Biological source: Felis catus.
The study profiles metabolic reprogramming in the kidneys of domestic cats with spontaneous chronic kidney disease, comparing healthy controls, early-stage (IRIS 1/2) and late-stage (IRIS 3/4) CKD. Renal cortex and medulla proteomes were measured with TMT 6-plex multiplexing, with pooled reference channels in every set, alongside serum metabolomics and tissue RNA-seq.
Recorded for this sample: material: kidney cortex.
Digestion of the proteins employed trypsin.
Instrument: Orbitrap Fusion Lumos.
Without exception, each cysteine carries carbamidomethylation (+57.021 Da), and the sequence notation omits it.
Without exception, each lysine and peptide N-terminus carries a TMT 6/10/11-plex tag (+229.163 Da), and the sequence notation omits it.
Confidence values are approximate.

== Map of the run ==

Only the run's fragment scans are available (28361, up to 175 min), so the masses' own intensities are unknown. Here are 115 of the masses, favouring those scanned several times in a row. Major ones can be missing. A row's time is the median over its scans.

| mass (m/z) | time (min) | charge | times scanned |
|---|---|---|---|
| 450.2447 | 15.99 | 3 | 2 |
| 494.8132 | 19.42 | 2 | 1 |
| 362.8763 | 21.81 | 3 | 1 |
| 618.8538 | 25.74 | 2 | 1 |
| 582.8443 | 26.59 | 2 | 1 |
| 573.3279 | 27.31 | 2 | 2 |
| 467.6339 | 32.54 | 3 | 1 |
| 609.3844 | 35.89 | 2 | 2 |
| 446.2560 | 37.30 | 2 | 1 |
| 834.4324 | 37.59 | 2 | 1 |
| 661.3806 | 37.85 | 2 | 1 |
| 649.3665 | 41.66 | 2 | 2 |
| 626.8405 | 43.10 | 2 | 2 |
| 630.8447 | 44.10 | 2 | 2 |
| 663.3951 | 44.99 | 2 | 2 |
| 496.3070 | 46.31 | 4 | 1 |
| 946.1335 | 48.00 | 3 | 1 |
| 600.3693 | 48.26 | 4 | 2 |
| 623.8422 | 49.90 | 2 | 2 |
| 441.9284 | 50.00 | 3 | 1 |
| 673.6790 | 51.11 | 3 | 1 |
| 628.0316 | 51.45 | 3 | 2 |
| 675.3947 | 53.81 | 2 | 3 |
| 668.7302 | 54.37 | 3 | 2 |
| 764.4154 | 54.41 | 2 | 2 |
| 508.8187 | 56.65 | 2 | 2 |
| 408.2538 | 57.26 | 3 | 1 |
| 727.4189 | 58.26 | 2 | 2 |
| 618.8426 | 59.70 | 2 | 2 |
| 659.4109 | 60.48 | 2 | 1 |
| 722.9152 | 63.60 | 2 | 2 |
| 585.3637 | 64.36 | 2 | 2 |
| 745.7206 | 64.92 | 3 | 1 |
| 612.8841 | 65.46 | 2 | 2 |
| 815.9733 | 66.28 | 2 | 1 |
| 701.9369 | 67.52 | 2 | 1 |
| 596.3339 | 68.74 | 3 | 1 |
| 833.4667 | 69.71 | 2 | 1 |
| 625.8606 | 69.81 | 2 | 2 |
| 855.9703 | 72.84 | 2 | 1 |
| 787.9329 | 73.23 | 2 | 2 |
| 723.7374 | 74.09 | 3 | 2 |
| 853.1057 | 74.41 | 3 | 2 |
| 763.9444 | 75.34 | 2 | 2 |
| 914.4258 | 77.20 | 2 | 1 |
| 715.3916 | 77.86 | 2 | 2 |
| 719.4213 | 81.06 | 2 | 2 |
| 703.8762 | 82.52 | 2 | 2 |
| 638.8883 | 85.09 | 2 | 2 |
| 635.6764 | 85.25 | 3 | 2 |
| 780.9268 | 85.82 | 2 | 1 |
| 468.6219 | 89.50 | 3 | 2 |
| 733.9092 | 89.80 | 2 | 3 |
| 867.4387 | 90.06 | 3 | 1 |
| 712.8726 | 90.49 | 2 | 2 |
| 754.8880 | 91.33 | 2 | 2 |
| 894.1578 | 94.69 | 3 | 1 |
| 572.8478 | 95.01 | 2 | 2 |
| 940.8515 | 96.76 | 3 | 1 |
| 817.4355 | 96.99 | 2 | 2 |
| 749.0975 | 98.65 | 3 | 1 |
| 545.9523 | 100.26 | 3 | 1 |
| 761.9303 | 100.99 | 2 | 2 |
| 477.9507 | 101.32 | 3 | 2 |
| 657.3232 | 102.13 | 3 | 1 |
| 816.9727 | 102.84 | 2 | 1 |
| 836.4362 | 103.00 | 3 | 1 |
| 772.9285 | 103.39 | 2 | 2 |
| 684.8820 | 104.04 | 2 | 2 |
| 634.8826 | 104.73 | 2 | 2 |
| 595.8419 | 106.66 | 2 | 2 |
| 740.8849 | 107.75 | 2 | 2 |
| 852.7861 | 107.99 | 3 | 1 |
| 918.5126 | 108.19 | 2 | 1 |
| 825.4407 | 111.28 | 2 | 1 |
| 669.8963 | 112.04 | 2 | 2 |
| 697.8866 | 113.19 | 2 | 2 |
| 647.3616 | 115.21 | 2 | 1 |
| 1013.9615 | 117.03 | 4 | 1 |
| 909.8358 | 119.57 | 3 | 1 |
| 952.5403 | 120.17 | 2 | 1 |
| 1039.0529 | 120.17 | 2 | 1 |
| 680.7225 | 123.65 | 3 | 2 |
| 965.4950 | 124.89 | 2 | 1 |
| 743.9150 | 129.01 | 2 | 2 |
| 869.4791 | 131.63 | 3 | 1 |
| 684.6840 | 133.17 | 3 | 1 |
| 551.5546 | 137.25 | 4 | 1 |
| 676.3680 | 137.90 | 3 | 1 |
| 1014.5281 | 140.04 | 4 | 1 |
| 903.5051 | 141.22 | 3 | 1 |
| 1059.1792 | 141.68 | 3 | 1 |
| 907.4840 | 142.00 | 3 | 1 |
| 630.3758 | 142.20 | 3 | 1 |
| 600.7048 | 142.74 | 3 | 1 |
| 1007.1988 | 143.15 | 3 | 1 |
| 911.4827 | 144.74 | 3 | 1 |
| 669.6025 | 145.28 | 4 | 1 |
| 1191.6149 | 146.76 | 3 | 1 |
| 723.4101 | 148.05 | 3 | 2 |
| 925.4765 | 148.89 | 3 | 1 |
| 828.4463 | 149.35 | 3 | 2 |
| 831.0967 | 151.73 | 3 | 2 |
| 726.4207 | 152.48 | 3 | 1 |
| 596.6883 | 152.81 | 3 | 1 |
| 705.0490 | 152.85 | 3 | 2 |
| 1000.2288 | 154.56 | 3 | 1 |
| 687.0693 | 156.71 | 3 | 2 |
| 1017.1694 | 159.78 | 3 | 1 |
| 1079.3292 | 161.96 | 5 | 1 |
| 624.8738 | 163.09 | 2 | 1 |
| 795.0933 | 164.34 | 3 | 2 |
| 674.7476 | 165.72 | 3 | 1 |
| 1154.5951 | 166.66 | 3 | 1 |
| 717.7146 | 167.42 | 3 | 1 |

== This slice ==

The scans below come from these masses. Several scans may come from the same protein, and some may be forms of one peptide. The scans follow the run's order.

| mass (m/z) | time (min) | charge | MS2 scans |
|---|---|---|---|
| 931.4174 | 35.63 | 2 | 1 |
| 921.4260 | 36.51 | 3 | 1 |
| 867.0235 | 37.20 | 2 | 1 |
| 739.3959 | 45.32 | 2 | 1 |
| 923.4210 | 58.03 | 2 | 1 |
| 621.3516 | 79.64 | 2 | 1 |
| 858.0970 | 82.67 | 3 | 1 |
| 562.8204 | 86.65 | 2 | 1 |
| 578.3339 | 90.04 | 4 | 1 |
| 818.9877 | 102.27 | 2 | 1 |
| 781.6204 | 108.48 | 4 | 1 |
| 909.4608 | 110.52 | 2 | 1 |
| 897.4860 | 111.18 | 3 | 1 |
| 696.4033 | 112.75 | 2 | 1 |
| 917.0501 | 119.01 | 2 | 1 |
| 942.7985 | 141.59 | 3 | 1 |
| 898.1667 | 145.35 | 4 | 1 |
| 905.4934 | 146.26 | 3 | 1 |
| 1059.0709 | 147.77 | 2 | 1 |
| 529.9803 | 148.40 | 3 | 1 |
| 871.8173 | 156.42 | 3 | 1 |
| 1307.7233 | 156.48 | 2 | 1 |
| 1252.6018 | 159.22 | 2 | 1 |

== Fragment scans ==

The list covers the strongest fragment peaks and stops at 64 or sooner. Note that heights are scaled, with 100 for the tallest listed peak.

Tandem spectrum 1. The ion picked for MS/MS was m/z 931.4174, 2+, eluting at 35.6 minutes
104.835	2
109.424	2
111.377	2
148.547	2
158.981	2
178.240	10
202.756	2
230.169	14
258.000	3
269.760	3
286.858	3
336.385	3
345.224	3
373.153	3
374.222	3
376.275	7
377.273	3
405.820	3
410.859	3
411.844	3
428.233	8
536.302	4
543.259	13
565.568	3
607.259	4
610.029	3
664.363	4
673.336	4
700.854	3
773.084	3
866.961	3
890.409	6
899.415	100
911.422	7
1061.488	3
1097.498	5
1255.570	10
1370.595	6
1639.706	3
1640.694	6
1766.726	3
Best match: M[Oxidation]DDGTWSCQCK - high, 99%
Fragment matches: 230.169 cleaved tag, 376.275 y1, 377.273 y1 isotope, 428.233 b2-CH4SO, 536.302 y2, 543.259 b3-CH4SO, 607.259 b3, 664.363 y3, 899.415 precursor-CH4SO 2+, 911.422 y5, 1097.498 y6, 1255.570 y8, 1370.595 y9

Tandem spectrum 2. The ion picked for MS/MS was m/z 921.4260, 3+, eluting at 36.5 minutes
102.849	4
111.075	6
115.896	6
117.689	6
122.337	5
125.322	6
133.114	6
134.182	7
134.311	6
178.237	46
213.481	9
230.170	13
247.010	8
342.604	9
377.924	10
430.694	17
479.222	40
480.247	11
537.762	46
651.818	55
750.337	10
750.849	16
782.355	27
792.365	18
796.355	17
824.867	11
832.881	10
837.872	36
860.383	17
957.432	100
Best match: RGEQCVDIDECTIPPYCHQR - fairly high, 90%
Fragment matches: 230.170 cleaved tag, 430.694 y6 2+, 479.222 y7 2+, 480.247 b6 2+, 537.762 b7 2+, 651.818 b9 2+, 796.355 b11 2+, 837.872 b12-H2O 2+, 860.383 y6, 957.432 y7

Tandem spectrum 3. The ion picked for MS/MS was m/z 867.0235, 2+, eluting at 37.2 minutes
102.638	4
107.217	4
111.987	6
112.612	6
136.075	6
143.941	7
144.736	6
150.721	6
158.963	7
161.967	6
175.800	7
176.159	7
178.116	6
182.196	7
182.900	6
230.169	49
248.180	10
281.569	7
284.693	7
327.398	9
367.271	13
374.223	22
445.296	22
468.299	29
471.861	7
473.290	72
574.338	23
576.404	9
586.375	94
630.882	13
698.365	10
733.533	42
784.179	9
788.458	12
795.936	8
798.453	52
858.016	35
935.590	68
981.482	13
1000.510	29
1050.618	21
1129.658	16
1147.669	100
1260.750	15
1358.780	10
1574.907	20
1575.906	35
Best match: GSVLPN[Deamidated]SDKK - high, 99%
Fragment matches: 230.169 cleaved tag, 374.223 b2, 445.296 a3, 473.290 b3, 574.338 y6 2+, 586.375 b4, 630.882 y7 2+, 733.533 y2, 798.453 b6, 858.016 precursor-H2O 2+, 935.590 y4, 1000.510 b8, 1050.618 y5, 1129.658 y6-H2O, 1147.669 y6, 1260.750 y7

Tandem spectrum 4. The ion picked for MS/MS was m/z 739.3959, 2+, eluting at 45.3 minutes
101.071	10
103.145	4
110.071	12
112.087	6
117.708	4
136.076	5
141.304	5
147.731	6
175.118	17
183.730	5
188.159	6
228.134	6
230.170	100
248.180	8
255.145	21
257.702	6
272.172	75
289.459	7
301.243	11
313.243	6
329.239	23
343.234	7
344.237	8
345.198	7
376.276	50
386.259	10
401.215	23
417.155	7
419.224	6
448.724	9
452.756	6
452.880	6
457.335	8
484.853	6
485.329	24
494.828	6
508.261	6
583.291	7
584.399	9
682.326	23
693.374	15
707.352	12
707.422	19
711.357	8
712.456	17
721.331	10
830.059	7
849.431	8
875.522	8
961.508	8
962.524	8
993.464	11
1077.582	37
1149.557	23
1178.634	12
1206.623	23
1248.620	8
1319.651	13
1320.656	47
Best match: VGVVQYSDEPR - high, 99%
Fragment matches: 101.071 imm. Q, 112.087 imm. R-NH3, 136.076 imm. Y, 175.118 y1, 228.134 internal-VQ, 230.170 cleaved tag, 255.145 y2-NH3, 272.172 y2, 301.243 a1, 329.239 b1, 386.259 b2, 401.215 y3, 457.335 a3, 485.329 b3, 584.399 b4, 712.456 b5, 875.522 b6, 993.464 y8, 1077.582 b8, 1149.557 y10, 1178.634 a9, 1206.623 b9

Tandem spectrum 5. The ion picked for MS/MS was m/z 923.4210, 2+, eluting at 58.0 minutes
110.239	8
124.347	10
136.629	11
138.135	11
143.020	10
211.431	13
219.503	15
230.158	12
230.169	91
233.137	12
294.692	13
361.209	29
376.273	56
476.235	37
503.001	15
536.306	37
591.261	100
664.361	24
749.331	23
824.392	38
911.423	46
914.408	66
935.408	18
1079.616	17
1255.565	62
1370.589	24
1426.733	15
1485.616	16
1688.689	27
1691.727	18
Relative to scan 1, the neutral mass is about 15.99 Da lighter. Recurring here: that scan's y1, y2, y3, y5, y8 and y9. Shifted by that mass: that scan's b3 to 591.261.
Best match: MDDGTWSCQCK - high, 99%
Fragment matches: 230.169 cleaved tag, 361.209 b1, 376.273 y1, 476.235 b2, 536.306 y2, 591.261 b3, 664.361 y3, 749.331 b5, 824.392 y4, 911.423 y5, 914.408 precursor-H2O 2+, 935.408 b6, 1255.565 y8, 1370.589 y9, 1485.616 y10

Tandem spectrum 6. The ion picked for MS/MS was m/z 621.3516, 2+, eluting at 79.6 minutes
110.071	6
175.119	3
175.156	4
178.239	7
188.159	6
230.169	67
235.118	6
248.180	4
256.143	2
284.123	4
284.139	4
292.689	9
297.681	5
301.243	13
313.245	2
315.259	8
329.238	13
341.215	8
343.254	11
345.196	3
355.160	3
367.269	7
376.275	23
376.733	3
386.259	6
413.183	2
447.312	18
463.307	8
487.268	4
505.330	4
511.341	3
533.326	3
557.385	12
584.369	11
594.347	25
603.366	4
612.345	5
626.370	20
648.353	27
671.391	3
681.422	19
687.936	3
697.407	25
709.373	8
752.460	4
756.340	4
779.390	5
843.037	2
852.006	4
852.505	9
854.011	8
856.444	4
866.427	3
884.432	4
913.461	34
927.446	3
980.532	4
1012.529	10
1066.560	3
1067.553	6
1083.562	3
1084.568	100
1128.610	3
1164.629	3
Best match: VGFDMSK - high, 99%
Fragment matches: 230.169 cleaved tag, 301.243 a1, 329.238 b1, 376.275 y1, 386.259 b2, 463.307 y2, 505.330 a3, 533.326 b3, 594.347 y3, 612.345 precursor-H2O 2+, 648.353 b4, 709.373 y4, 779.390 b5, 856.444 y5, 866.427 b6, 913.461 y6

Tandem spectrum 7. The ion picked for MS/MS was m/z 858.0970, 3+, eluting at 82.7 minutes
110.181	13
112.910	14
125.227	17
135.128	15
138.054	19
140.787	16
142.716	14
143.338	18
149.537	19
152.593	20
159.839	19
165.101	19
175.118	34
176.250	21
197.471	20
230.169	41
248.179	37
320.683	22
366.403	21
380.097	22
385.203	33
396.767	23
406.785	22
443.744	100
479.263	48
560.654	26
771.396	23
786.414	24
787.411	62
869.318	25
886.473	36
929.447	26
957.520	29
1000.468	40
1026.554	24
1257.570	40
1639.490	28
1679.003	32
Best match: GGQVSEVASTAVGEAAAGSQQGPER - fairly high, 90%
Fragment matches: 175.118 y1, 230.169 cleaved tag, 787.411 b6, 886.473 b7, 929.447 y9, 957.520 b8, 1000.468 y10, 1026.554 b9-H2O, 1257.570 y13

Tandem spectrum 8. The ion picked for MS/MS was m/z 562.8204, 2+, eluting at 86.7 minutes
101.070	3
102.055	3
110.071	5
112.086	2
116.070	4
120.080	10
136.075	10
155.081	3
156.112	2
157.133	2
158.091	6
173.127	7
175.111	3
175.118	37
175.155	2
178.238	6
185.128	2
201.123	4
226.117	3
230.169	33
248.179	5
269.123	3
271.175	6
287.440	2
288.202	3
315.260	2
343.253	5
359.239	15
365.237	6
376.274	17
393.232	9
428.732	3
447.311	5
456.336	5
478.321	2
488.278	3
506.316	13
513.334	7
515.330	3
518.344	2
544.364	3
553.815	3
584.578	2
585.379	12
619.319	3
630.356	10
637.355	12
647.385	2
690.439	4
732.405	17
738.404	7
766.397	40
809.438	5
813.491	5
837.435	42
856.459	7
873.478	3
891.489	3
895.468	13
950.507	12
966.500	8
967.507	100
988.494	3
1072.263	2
Best match: YLMEAIR - high, 99%
Fragment matches: 102.055 imm. E, 112.086 imm. R-NH3, 136.075 imm. Y, 157.133 internal-AI-CO, 158.091 y1-NH3, 175.118 y1, 185.128 internal-AI, 230.169 cleaved tag, 271.175 y2-NH3, 288.202 y2, 359.239 y3, 365.237 a1, 393.232 b1, 478.321 a2, 488.278 y4, 506.316 b2, 553.815 precursor-H2O 2+, 619.319 y5, 637.355 b3, 732.405 y6, 738.404 a4, 766.397 b4, 809.438 a5, 837.435 b5

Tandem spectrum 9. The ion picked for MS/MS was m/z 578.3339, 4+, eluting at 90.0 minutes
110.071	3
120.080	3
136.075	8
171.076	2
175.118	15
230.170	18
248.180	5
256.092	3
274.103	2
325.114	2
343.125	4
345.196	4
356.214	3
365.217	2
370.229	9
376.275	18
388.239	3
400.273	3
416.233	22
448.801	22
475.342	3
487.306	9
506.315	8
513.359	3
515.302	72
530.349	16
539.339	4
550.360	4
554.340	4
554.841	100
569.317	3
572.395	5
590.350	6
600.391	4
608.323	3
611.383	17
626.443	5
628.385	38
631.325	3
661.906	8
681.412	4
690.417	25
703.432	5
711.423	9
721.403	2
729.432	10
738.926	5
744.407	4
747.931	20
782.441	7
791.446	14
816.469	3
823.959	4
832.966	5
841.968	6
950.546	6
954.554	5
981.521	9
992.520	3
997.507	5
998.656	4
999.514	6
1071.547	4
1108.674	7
Best match: DAVITSN[Deamidated]GTLPDKYK - fairly high, 90%
Fragment matches: 136.075 imm. Y, 230.170 cleaved tag, 256.092 internal-N[Deamidated]GT-H2O, 274.103 internal-N[Deamidated]GT, 345.196 b1, 370.229 y5 3+, 376.275 y1, 388.239 a2, 416.233 b2, 448.801 y3 2+, 487.306 a3, 506.315 y4 2+, 515.302 b3, 539.339 y2, 554.841 y5 2+, 600.391 a4, 611.383 y6 2+, 628.385 b4, 661.906 y7 2+, 681.412 y8-H2O 2+, 690.417 y8 2+, 711.423 b5-H2O, 729.432 b5, 738.926 y9-H2O 2+, 747.931 y9 2+, 782.441 y10-H2O 2+, 791.446 y10 2+, 816.469 b6, 832.966 y11-H2O 2+, 841.968 y11 2+, 1071.547 b9-H2O, 1108.674 y5

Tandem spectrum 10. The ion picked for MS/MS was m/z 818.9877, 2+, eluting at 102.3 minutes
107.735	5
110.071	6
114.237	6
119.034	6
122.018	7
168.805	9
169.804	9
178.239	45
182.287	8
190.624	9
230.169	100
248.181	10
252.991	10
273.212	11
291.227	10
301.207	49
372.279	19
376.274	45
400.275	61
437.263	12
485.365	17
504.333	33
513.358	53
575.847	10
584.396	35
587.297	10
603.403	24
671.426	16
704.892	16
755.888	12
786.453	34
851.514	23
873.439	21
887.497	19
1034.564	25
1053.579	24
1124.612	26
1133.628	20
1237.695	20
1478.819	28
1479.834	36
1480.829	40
Best match: AVLASDTFVQK - high, 99%
Fragment matches: 230.169 cleaved tag, 273.212 a1, 301.207 b1, 372.279 a2, 376.274 y1, 400.275 b2, 485.365 a3, 504.333 y2, 513.358 b3, 584.396 b4, 603.403 y3, 671.426 b5, 786.453 b6, 851.514 y5, 887.497 b7, 1034.564 b8, 1053.579 y7, 1124.612 y8, 1133.628 b9, 1237.695 y9

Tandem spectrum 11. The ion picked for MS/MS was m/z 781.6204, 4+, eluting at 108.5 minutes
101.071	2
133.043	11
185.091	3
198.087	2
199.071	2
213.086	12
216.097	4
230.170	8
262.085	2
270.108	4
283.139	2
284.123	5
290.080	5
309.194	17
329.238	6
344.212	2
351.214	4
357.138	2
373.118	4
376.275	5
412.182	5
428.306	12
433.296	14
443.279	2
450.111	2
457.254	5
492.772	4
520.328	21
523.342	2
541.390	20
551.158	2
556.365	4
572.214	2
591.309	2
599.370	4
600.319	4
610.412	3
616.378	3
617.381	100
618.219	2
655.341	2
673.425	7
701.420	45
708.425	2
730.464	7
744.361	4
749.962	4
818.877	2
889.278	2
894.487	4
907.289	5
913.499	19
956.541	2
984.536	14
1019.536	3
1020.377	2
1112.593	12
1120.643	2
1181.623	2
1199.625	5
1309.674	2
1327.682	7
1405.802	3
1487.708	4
Best match: VVLCPDAQSQCPDGSTCCELPSGK - high, 99%
Fragment matches: 101.071 imm. Q, 133.043 imm. C(cam), 185.091 internal-PS, 198.087 internal-QS-H2O, 213.086 internal-PD, 216.097 internal-QS, 230.170 cleaved tag, 262.085 internal-TC, 270.108 internal-PDG, 284.123 internal-PDA, 290.080 internal-CE, 309.194 y4 2+, 329.238 b1, 357.138 internal-PDGS, 373.118 internal-CPD, 376.275 y1, 412.182 internal-PDAQ, 428.306 b2, 433.296 y2, 450.111 internal-CCE, 520.328 y3, 541.390 b3, 551.158 internal-TCCE, 599.370 y4-H2O, 617.381 y4, 618.219 internal-PDGSTC, 673.425 a4, 701.420 b4, 730.464 y5, 818.877 y13 2+, 913.499 b6, 956.541 a7, 984.536 b7, 1019.536 y7, 1112.593 b8, 1181.623 b9-H2O, 1199.625 b9, 1309.674 b10-H2O, 1327.682 b10, 1487.708 b11

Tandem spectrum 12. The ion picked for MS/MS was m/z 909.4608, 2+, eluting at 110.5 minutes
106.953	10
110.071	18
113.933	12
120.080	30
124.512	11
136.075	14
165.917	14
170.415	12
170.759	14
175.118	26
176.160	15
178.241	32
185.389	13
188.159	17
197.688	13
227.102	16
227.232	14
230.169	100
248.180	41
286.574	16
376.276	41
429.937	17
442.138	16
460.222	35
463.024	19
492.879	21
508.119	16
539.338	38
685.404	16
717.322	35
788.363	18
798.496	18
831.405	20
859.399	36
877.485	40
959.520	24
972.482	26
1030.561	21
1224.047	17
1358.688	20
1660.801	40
Best match: DDQEAALCFYK - high, 99%
Fragment matches: 120.080 imm. F, 136.075 imm. Y, 230.169 cleaved tag, 376.276 y1, 460.222 b2, 539.338 y2, 717.322 b4, 788.363 b5, 831.405 a6, 859.399 b6, 959.520 y5, 972.482 b7, 1030.561 y6, 1358.688 y9

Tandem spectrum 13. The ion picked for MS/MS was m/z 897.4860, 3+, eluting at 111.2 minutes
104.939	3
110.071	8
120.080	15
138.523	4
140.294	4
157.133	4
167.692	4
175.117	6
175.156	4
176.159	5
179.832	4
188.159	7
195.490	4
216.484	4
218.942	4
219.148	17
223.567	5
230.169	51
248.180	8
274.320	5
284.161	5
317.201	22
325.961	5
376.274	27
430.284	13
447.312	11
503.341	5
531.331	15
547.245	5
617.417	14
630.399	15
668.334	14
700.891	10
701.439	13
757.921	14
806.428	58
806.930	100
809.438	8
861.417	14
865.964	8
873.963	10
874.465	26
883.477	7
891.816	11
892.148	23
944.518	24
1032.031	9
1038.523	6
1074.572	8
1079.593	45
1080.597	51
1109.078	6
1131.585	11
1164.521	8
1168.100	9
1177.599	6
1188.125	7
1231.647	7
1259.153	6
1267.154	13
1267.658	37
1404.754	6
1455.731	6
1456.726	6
Best match: SITVAQDEGIRPN[Deamidated]TTMEGLAK - high, 98%
Fragment matches: 230.169 cleaved tag, 317.201 b1, 376.274 y1, 430.284 b2, 447.312 y2, 503.341 a3, 531.331 b3, 617.417 y4, 630.399 b4, 701.439 b5, 806.428 b13 2+, 806.930 b13 2+ isotope, 809.438 y13 2+, 873.963 y14 2+, 944.518 b7, 1079.593 y8, 1080.597 y8 isotope, 1177.599 y9-NH3

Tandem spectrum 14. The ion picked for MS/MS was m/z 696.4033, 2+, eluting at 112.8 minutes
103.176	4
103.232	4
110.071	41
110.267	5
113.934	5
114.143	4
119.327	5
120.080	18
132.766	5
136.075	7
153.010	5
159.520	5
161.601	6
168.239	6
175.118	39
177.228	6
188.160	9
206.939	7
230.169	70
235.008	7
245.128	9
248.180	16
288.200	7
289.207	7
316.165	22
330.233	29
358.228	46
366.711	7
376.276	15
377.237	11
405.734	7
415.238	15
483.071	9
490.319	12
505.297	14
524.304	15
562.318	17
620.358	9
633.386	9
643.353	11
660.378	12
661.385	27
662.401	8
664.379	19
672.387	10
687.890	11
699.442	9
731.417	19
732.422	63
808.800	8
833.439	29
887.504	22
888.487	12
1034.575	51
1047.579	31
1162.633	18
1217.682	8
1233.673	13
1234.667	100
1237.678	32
Best match: QFGVAPFAVAR - high, 99%
Fragment matches: 120.080 imm. F, 175.118 y1, 230.169 cleaved tag, 316.165 internal-APF, 330.233 a1, 358.228 b1, 415.238 internal-VAPF, 505.297 b2, 562.318 b3, 633.386 a4, 660.378 y6, 661.385 b4, 687.890 precursor-NH3 2+, 731.417 y7, 732.422 b5, 887.504 y9, 1034.575 y10, 1047.579 b8, 1217.682 b10

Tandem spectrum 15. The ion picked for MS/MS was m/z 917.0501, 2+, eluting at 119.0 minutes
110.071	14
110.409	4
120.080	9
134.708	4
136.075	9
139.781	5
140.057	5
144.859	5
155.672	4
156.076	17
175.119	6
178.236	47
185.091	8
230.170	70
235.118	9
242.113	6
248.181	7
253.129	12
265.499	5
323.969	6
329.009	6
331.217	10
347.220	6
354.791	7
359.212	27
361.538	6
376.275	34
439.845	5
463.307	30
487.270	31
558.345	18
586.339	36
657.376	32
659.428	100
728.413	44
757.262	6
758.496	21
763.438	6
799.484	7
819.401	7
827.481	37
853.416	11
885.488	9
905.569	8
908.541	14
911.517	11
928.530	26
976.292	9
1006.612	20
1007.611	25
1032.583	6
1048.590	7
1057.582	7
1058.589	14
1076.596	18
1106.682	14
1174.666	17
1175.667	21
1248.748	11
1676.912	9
Best match: EQVAAVTFVPVSK - high, 99%
Fragment matches: 120.080 imm. F, 230.170 cleaved tag, 331.217 a1, 359.212 b1, 376.275 y1, 463.307 y2, 487.270 b2, 558.345 a3, 586.339 b3, 657.376 b4, 659.428 y4, 728.413 b5, 758.496 y5, 799.484 a6, 827.481 b6, 905.569 y6, 908.541 precursor-NH3 2+, 928.530 b7, 1006.612 y7, 1057.582 b8-H2O, 1174.666 b9, 1175.667 b9 isotope

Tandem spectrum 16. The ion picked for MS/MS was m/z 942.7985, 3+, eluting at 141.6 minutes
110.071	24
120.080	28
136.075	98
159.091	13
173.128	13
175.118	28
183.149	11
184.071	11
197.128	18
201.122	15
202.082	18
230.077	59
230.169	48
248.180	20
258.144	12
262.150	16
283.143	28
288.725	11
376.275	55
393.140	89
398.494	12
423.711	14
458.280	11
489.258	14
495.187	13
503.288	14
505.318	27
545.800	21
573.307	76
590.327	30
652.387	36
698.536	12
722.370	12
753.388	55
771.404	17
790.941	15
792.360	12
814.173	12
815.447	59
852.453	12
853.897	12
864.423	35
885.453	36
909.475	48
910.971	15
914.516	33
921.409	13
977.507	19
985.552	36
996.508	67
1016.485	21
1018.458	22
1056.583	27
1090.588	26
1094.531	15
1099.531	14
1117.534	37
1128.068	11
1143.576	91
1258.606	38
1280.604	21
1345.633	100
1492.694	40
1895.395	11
Best match: DLDPTNMTYM[Oxidation]TNQAAVYFEK - high, 99%
Fragment matches: 120.080 imm. F, 136.075 imm. Y, 230.169 cleaved tag, 376.275 y1, 458.280 b2, 505.318 y2, 573.307 b3, 652.387 y3, 753.388 b5-H2O, 771.404 b5, 815.447 y4, 885.453 b6, 914.516 y5, 985.552 y6, 1016.485 b7, 1056.583 y7, 1099.531 b8-H2O, 1117.534 b8, 1280.604 b9

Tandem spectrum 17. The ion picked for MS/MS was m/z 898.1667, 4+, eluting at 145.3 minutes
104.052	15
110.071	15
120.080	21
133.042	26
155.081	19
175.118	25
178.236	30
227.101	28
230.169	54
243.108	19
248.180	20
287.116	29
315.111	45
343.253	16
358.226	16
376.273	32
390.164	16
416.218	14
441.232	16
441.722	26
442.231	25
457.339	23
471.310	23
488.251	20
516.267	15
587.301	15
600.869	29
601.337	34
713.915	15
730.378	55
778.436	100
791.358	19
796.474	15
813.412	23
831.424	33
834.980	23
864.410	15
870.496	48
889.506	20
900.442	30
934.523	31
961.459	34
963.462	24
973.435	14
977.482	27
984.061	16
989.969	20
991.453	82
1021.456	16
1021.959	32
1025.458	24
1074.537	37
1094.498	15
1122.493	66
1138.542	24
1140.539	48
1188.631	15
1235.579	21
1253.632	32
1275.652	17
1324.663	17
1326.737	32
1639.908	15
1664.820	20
Best match: EELETCMINQAPGCPEYSILSFM[Oxidation]GAFHGR - high, 99%
Fragment matches: 104.052 imm. M, 110.071 imm. H, 120.080 imm. F, 133.042 imm. C(cam), 175.118 y1, 230.169 cleaved tag, 315.111 internal-PGC, 390.164 internal-PEY, 488.251 b2, 516.267 y4, 587.301 y5, 601.337 b3, 730.378 b4, 791.358 y7, 813.412 b5-H2O, 831.424 b5, 864.410 y15 2+, 961.459 y9-CH4SO, 963.462 a6, 973.435 b6-H2O, 991.453 b6, 1021.456 y18 2+, 1021.959 y18 2+ isotope, 1025.458 y9, 1074.537 y10-CH4SO, 1094.498 a7, 1122.493 b7, 1138.542 y10, 1235.579 b8

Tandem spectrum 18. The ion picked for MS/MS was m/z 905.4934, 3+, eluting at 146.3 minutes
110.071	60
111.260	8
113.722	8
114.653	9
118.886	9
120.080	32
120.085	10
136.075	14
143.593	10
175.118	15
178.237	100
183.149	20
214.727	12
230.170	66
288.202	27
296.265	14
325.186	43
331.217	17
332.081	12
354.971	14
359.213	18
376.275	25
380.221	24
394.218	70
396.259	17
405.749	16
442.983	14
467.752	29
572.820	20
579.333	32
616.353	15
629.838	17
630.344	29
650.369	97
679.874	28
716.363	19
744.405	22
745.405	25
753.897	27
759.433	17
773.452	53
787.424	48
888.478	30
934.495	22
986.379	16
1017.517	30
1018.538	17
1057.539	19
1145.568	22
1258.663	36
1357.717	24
Best match: SVYAHFPINVVIQEN[Deamidated]GSLVEIR - fairly high, 90%
Fragment matches: 110.071 imm. H, 120.080 imm. F, 136.075 imm. Y, 175.118 y1, 230.170 cleaved tag, 288.202 y2, 325.186 internal-PIN, 394.218 b5 2+, 467.752 b6 2+, 572.820 b8 2+, 579.333 b3, 629.838 b9 2+, 650.369 b4, 759.433 a5, 773.452 y7, 787.424 b5, 888.478 y8, 934.495 b6, 1017.517 y9, 1145.568 y10, 1258.663 b9, 1357.717 precursor 2+

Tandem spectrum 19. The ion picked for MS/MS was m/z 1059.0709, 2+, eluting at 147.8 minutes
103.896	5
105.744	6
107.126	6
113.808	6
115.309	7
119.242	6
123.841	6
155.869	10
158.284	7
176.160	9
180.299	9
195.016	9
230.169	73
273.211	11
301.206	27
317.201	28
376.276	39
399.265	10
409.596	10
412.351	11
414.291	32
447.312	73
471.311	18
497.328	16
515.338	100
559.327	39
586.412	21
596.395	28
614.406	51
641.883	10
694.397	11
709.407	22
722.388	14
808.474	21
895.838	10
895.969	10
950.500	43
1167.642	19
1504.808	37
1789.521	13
Best match: SLEYLDLSFNQMAK - fairly high, 90%
Fragment matches: 230.169 cleaved tag, 317.201 b1, 376.276 y1, 447.312 y2, 559.327 b3, 694.397 a4, 722.388 b4, 950.500 b6, 1167.642 y8

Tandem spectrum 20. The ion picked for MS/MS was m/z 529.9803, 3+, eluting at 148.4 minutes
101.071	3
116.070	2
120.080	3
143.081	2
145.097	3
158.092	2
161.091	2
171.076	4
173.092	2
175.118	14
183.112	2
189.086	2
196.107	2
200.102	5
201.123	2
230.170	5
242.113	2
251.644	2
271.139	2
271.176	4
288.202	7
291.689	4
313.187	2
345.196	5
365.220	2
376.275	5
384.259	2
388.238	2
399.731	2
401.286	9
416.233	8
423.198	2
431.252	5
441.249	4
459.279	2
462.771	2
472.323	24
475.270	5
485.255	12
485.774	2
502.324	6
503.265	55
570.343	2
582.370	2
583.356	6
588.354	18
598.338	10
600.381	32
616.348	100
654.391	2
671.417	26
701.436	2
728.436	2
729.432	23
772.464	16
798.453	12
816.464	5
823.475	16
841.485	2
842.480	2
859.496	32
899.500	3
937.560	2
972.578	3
Best match: DASLLSTAQALLR - high, 99%
Fragment matches: 101.071 imm. Q, 145.097 internal-TA-CO, 158.092 y1-NH3, 161.091 internal-ST-CO, 171.076 internal-ST-H2O, 173.092 internal-TA, 175.118 y1, 183.112 internal-SL-H2O, 189.086 internal-ST, 200.102 internal-AQ, 201.123 internal-SL, 230.170 cleaved tag, 271.139 internal-AQA, 271.176 y2-NH3, 288.202 y2, 313.187 internal-QAL, 345.196 b1, 384.259 y3-NH3, 388.238 a2, 401.286 y3, 416.233 b2, 472.323 y4, 475.270 a3, 485.255 b3-H2O, 503.265 b3, 583.356 y5-NH3, 588.354 a4, 598.338 b4-H2O, 600.381 y5, 616.348 b4, 654.391 y6-NH3, 671.417 y6, 701.436 a5, 729.432 b5, 772.464 y7, 798.453 b6-H2O, 816.464 b6, 841.485 y8-H2O, 859.496 y8, 899.500 b7-H2O, 972.578 y9

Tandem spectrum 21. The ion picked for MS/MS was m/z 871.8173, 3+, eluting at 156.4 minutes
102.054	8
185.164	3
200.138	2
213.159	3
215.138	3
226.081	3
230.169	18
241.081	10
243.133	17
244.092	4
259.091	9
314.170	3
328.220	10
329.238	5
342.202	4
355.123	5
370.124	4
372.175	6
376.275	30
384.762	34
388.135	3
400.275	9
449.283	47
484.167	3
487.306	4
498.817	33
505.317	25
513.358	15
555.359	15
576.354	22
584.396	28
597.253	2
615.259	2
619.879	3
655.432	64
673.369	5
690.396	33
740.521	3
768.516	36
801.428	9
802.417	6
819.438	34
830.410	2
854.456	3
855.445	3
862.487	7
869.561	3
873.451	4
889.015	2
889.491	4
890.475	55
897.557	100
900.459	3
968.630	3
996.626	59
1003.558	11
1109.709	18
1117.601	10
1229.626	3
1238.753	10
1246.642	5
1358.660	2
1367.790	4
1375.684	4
Best match: VAIAALEVLEEENLAENAEK - high, 99%
Fragment matches: 102.054 imm. E, 185.164 internal-VL-CO, 213.159 internal-VL, 215.138 internal-LE-CO, 226.081 internal-EN-H2O, 230.169 cleaved tag, 241.081 internal-EE-H2O, 243.133 internal-LE, 244.092 internal-EN, 259.091 internal-EE, 314.170 internal-ALE, 329.238 b1, 342.202 internal-LEV, 370.124 internal-EEE-H2O, 372.175 internal-LEE, 376.275 y1, 388.135 internal-EEE, 400.275 b2, 487.306 y2-H2O, 505.317 y2, 513.358 b3, 576.354 y3, 584.396 b4, 655.432 b5, 673.369 y4-NH3, 690.396 y4, 740.521 a6, 768.516 b6, 801.428 y5-H2O, 802.417 y5-NH3, 819.438 y5, 869.561 a7, 873.451 y6-NH3, 890.475 y6, 897.557 b7, 968.630 a8, 996.626 b8, 1003.558 y7, 1109.709 b9, 1117.601 y8, 1229.626 y9-NH3, 1238.753 b10, 1246.642 y9, 1358.660 y10-NH3, 1367.790 b11, 1375.684 y10

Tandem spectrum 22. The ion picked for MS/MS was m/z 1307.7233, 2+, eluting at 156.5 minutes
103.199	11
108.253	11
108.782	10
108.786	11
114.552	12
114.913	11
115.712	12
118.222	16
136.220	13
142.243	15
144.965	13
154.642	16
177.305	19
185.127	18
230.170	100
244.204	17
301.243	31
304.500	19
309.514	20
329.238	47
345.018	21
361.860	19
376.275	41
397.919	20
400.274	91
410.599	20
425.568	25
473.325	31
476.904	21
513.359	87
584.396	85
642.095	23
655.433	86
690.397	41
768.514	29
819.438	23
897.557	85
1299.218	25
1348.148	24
Best match: VAIAALEVLEEENLAENAEK isolated at M+1 - high, 99%
Fragment matches: 185.127 internal-AI, 230.170 cleaved tag, 301.243 a1, 329.238 b1, 376.275 y1, 400.274 b2, 513.359 b3, 584.396 b4, 655.433 b5, 690.397 y4, 768.514 b6, 819.438 y5, 897.557 b7

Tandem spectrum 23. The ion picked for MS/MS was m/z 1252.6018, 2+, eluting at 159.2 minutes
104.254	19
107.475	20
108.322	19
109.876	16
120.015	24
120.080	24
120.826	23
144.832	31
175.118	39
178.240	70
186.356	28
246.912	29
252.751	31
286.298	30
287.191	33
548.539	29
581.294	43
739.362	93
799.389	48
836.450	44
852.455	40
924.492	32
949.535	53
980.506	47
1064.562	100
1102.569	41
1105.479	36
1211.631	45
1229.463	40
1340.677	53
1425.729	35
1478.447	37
Best match: GMYSALAGFCDIGESLEEAVR - fairly high, 90%
Fragment matches: 120.080 imm. F, 175.118 y1, 287.191 b1, 581.294 b3, 739.362 b5, 980.506 b8, 1102.569 y10

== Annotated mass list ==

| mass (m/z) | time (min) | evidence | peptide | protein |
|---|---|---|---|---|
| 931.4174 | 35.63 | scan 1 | M[Oxidation]DDGTWSCQCK | UMOD |
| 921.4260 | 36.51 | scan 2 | RGEQCVDIDECTIPPYCHQR | EFEMP1 |
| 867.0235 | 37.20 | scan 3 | GSVLPN[Deamidated]SDKK | SCP2 |
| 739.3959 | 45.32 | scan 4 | VGVVQYSDEPR | COL6A3 |
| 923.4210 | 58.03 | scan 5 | MDDGTWSCQCK | UMOD |
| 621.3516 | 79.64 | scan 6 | VGFDMSK | SCP2 |
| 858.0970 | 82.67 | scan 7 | GGQVSEVASTAVGEAAAGSQQGPER | NES |
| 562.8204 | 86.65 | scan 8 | YLMEAIR | HADH |
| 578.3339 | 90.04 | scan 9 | DAVITSN[Deamidated]GTLPDKYK | AASS |
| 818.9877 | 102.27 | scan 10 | AVLASDTFVQK | SCP2 |
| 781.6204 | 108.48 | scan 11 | VVLCPDAQSQCPDGSTCCELPSGK | GRN |
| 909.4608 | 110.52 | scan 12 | DDQEAALCFYK | ITGB5 |
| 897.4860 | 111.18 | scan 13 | SITVAQDEGIRPN[Deamidated]TTMEGLAK | ACAA1 |
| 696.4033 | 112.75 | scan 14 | QFGVAPFAVAR | COL6A3 |
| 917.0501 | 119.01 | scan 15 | EQVAAVTFVPVSK | SCLY |
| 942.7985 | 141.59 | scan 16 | DLDPTNMTYM[Oxidation]TNQAAVYFEK | STIP1 |
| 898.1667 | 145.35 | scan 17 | EELETCMINQAPGCPEYSILSFM[Oxidation]GAFHGR | ABAT |
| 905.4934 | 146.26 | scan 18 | SVYAHFPINVVIQEN[Deamidated]GSLVEIR | RPL9 |
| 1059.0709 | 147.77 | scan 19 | SLEYLDLSFNQMAK | LUM |
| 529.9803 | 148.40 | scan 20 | DASLLSTAQALLR | NUDT13 |
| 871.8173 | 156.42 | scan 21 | VAIAALEVLEEENLAENAEK | OAT |
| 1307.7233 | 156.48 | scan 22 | VAIAALEVLEEENLAENAEK isolated at M+1 | OAT |
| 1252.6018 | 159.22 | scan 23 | GMYSALAGFCDIGESLEEAVR | NUDT13 |

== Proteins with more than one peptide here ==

- Scans 3, 6 and 10: 3 peptides of Sterol carrier protein 2 (SCP2, A0ABI7ZBT2). These scans cover residues 252-262, 294-300 and 498-507 of its 562 residues.
- Scans 4 and 14: 2 peptides of Collagen type VI alpha 3 chain (COL6A3, A0ABI7X184). These scans cover residues 75-85 and 1155-1165 of its 2972 residues.
- Scans 20 and 23: 2 peptides of NAD(+) diphosphatase (NUDT13, A0ABI7ZQ66). These scans cover residues 149-161 and 223-243 of its 350 residues.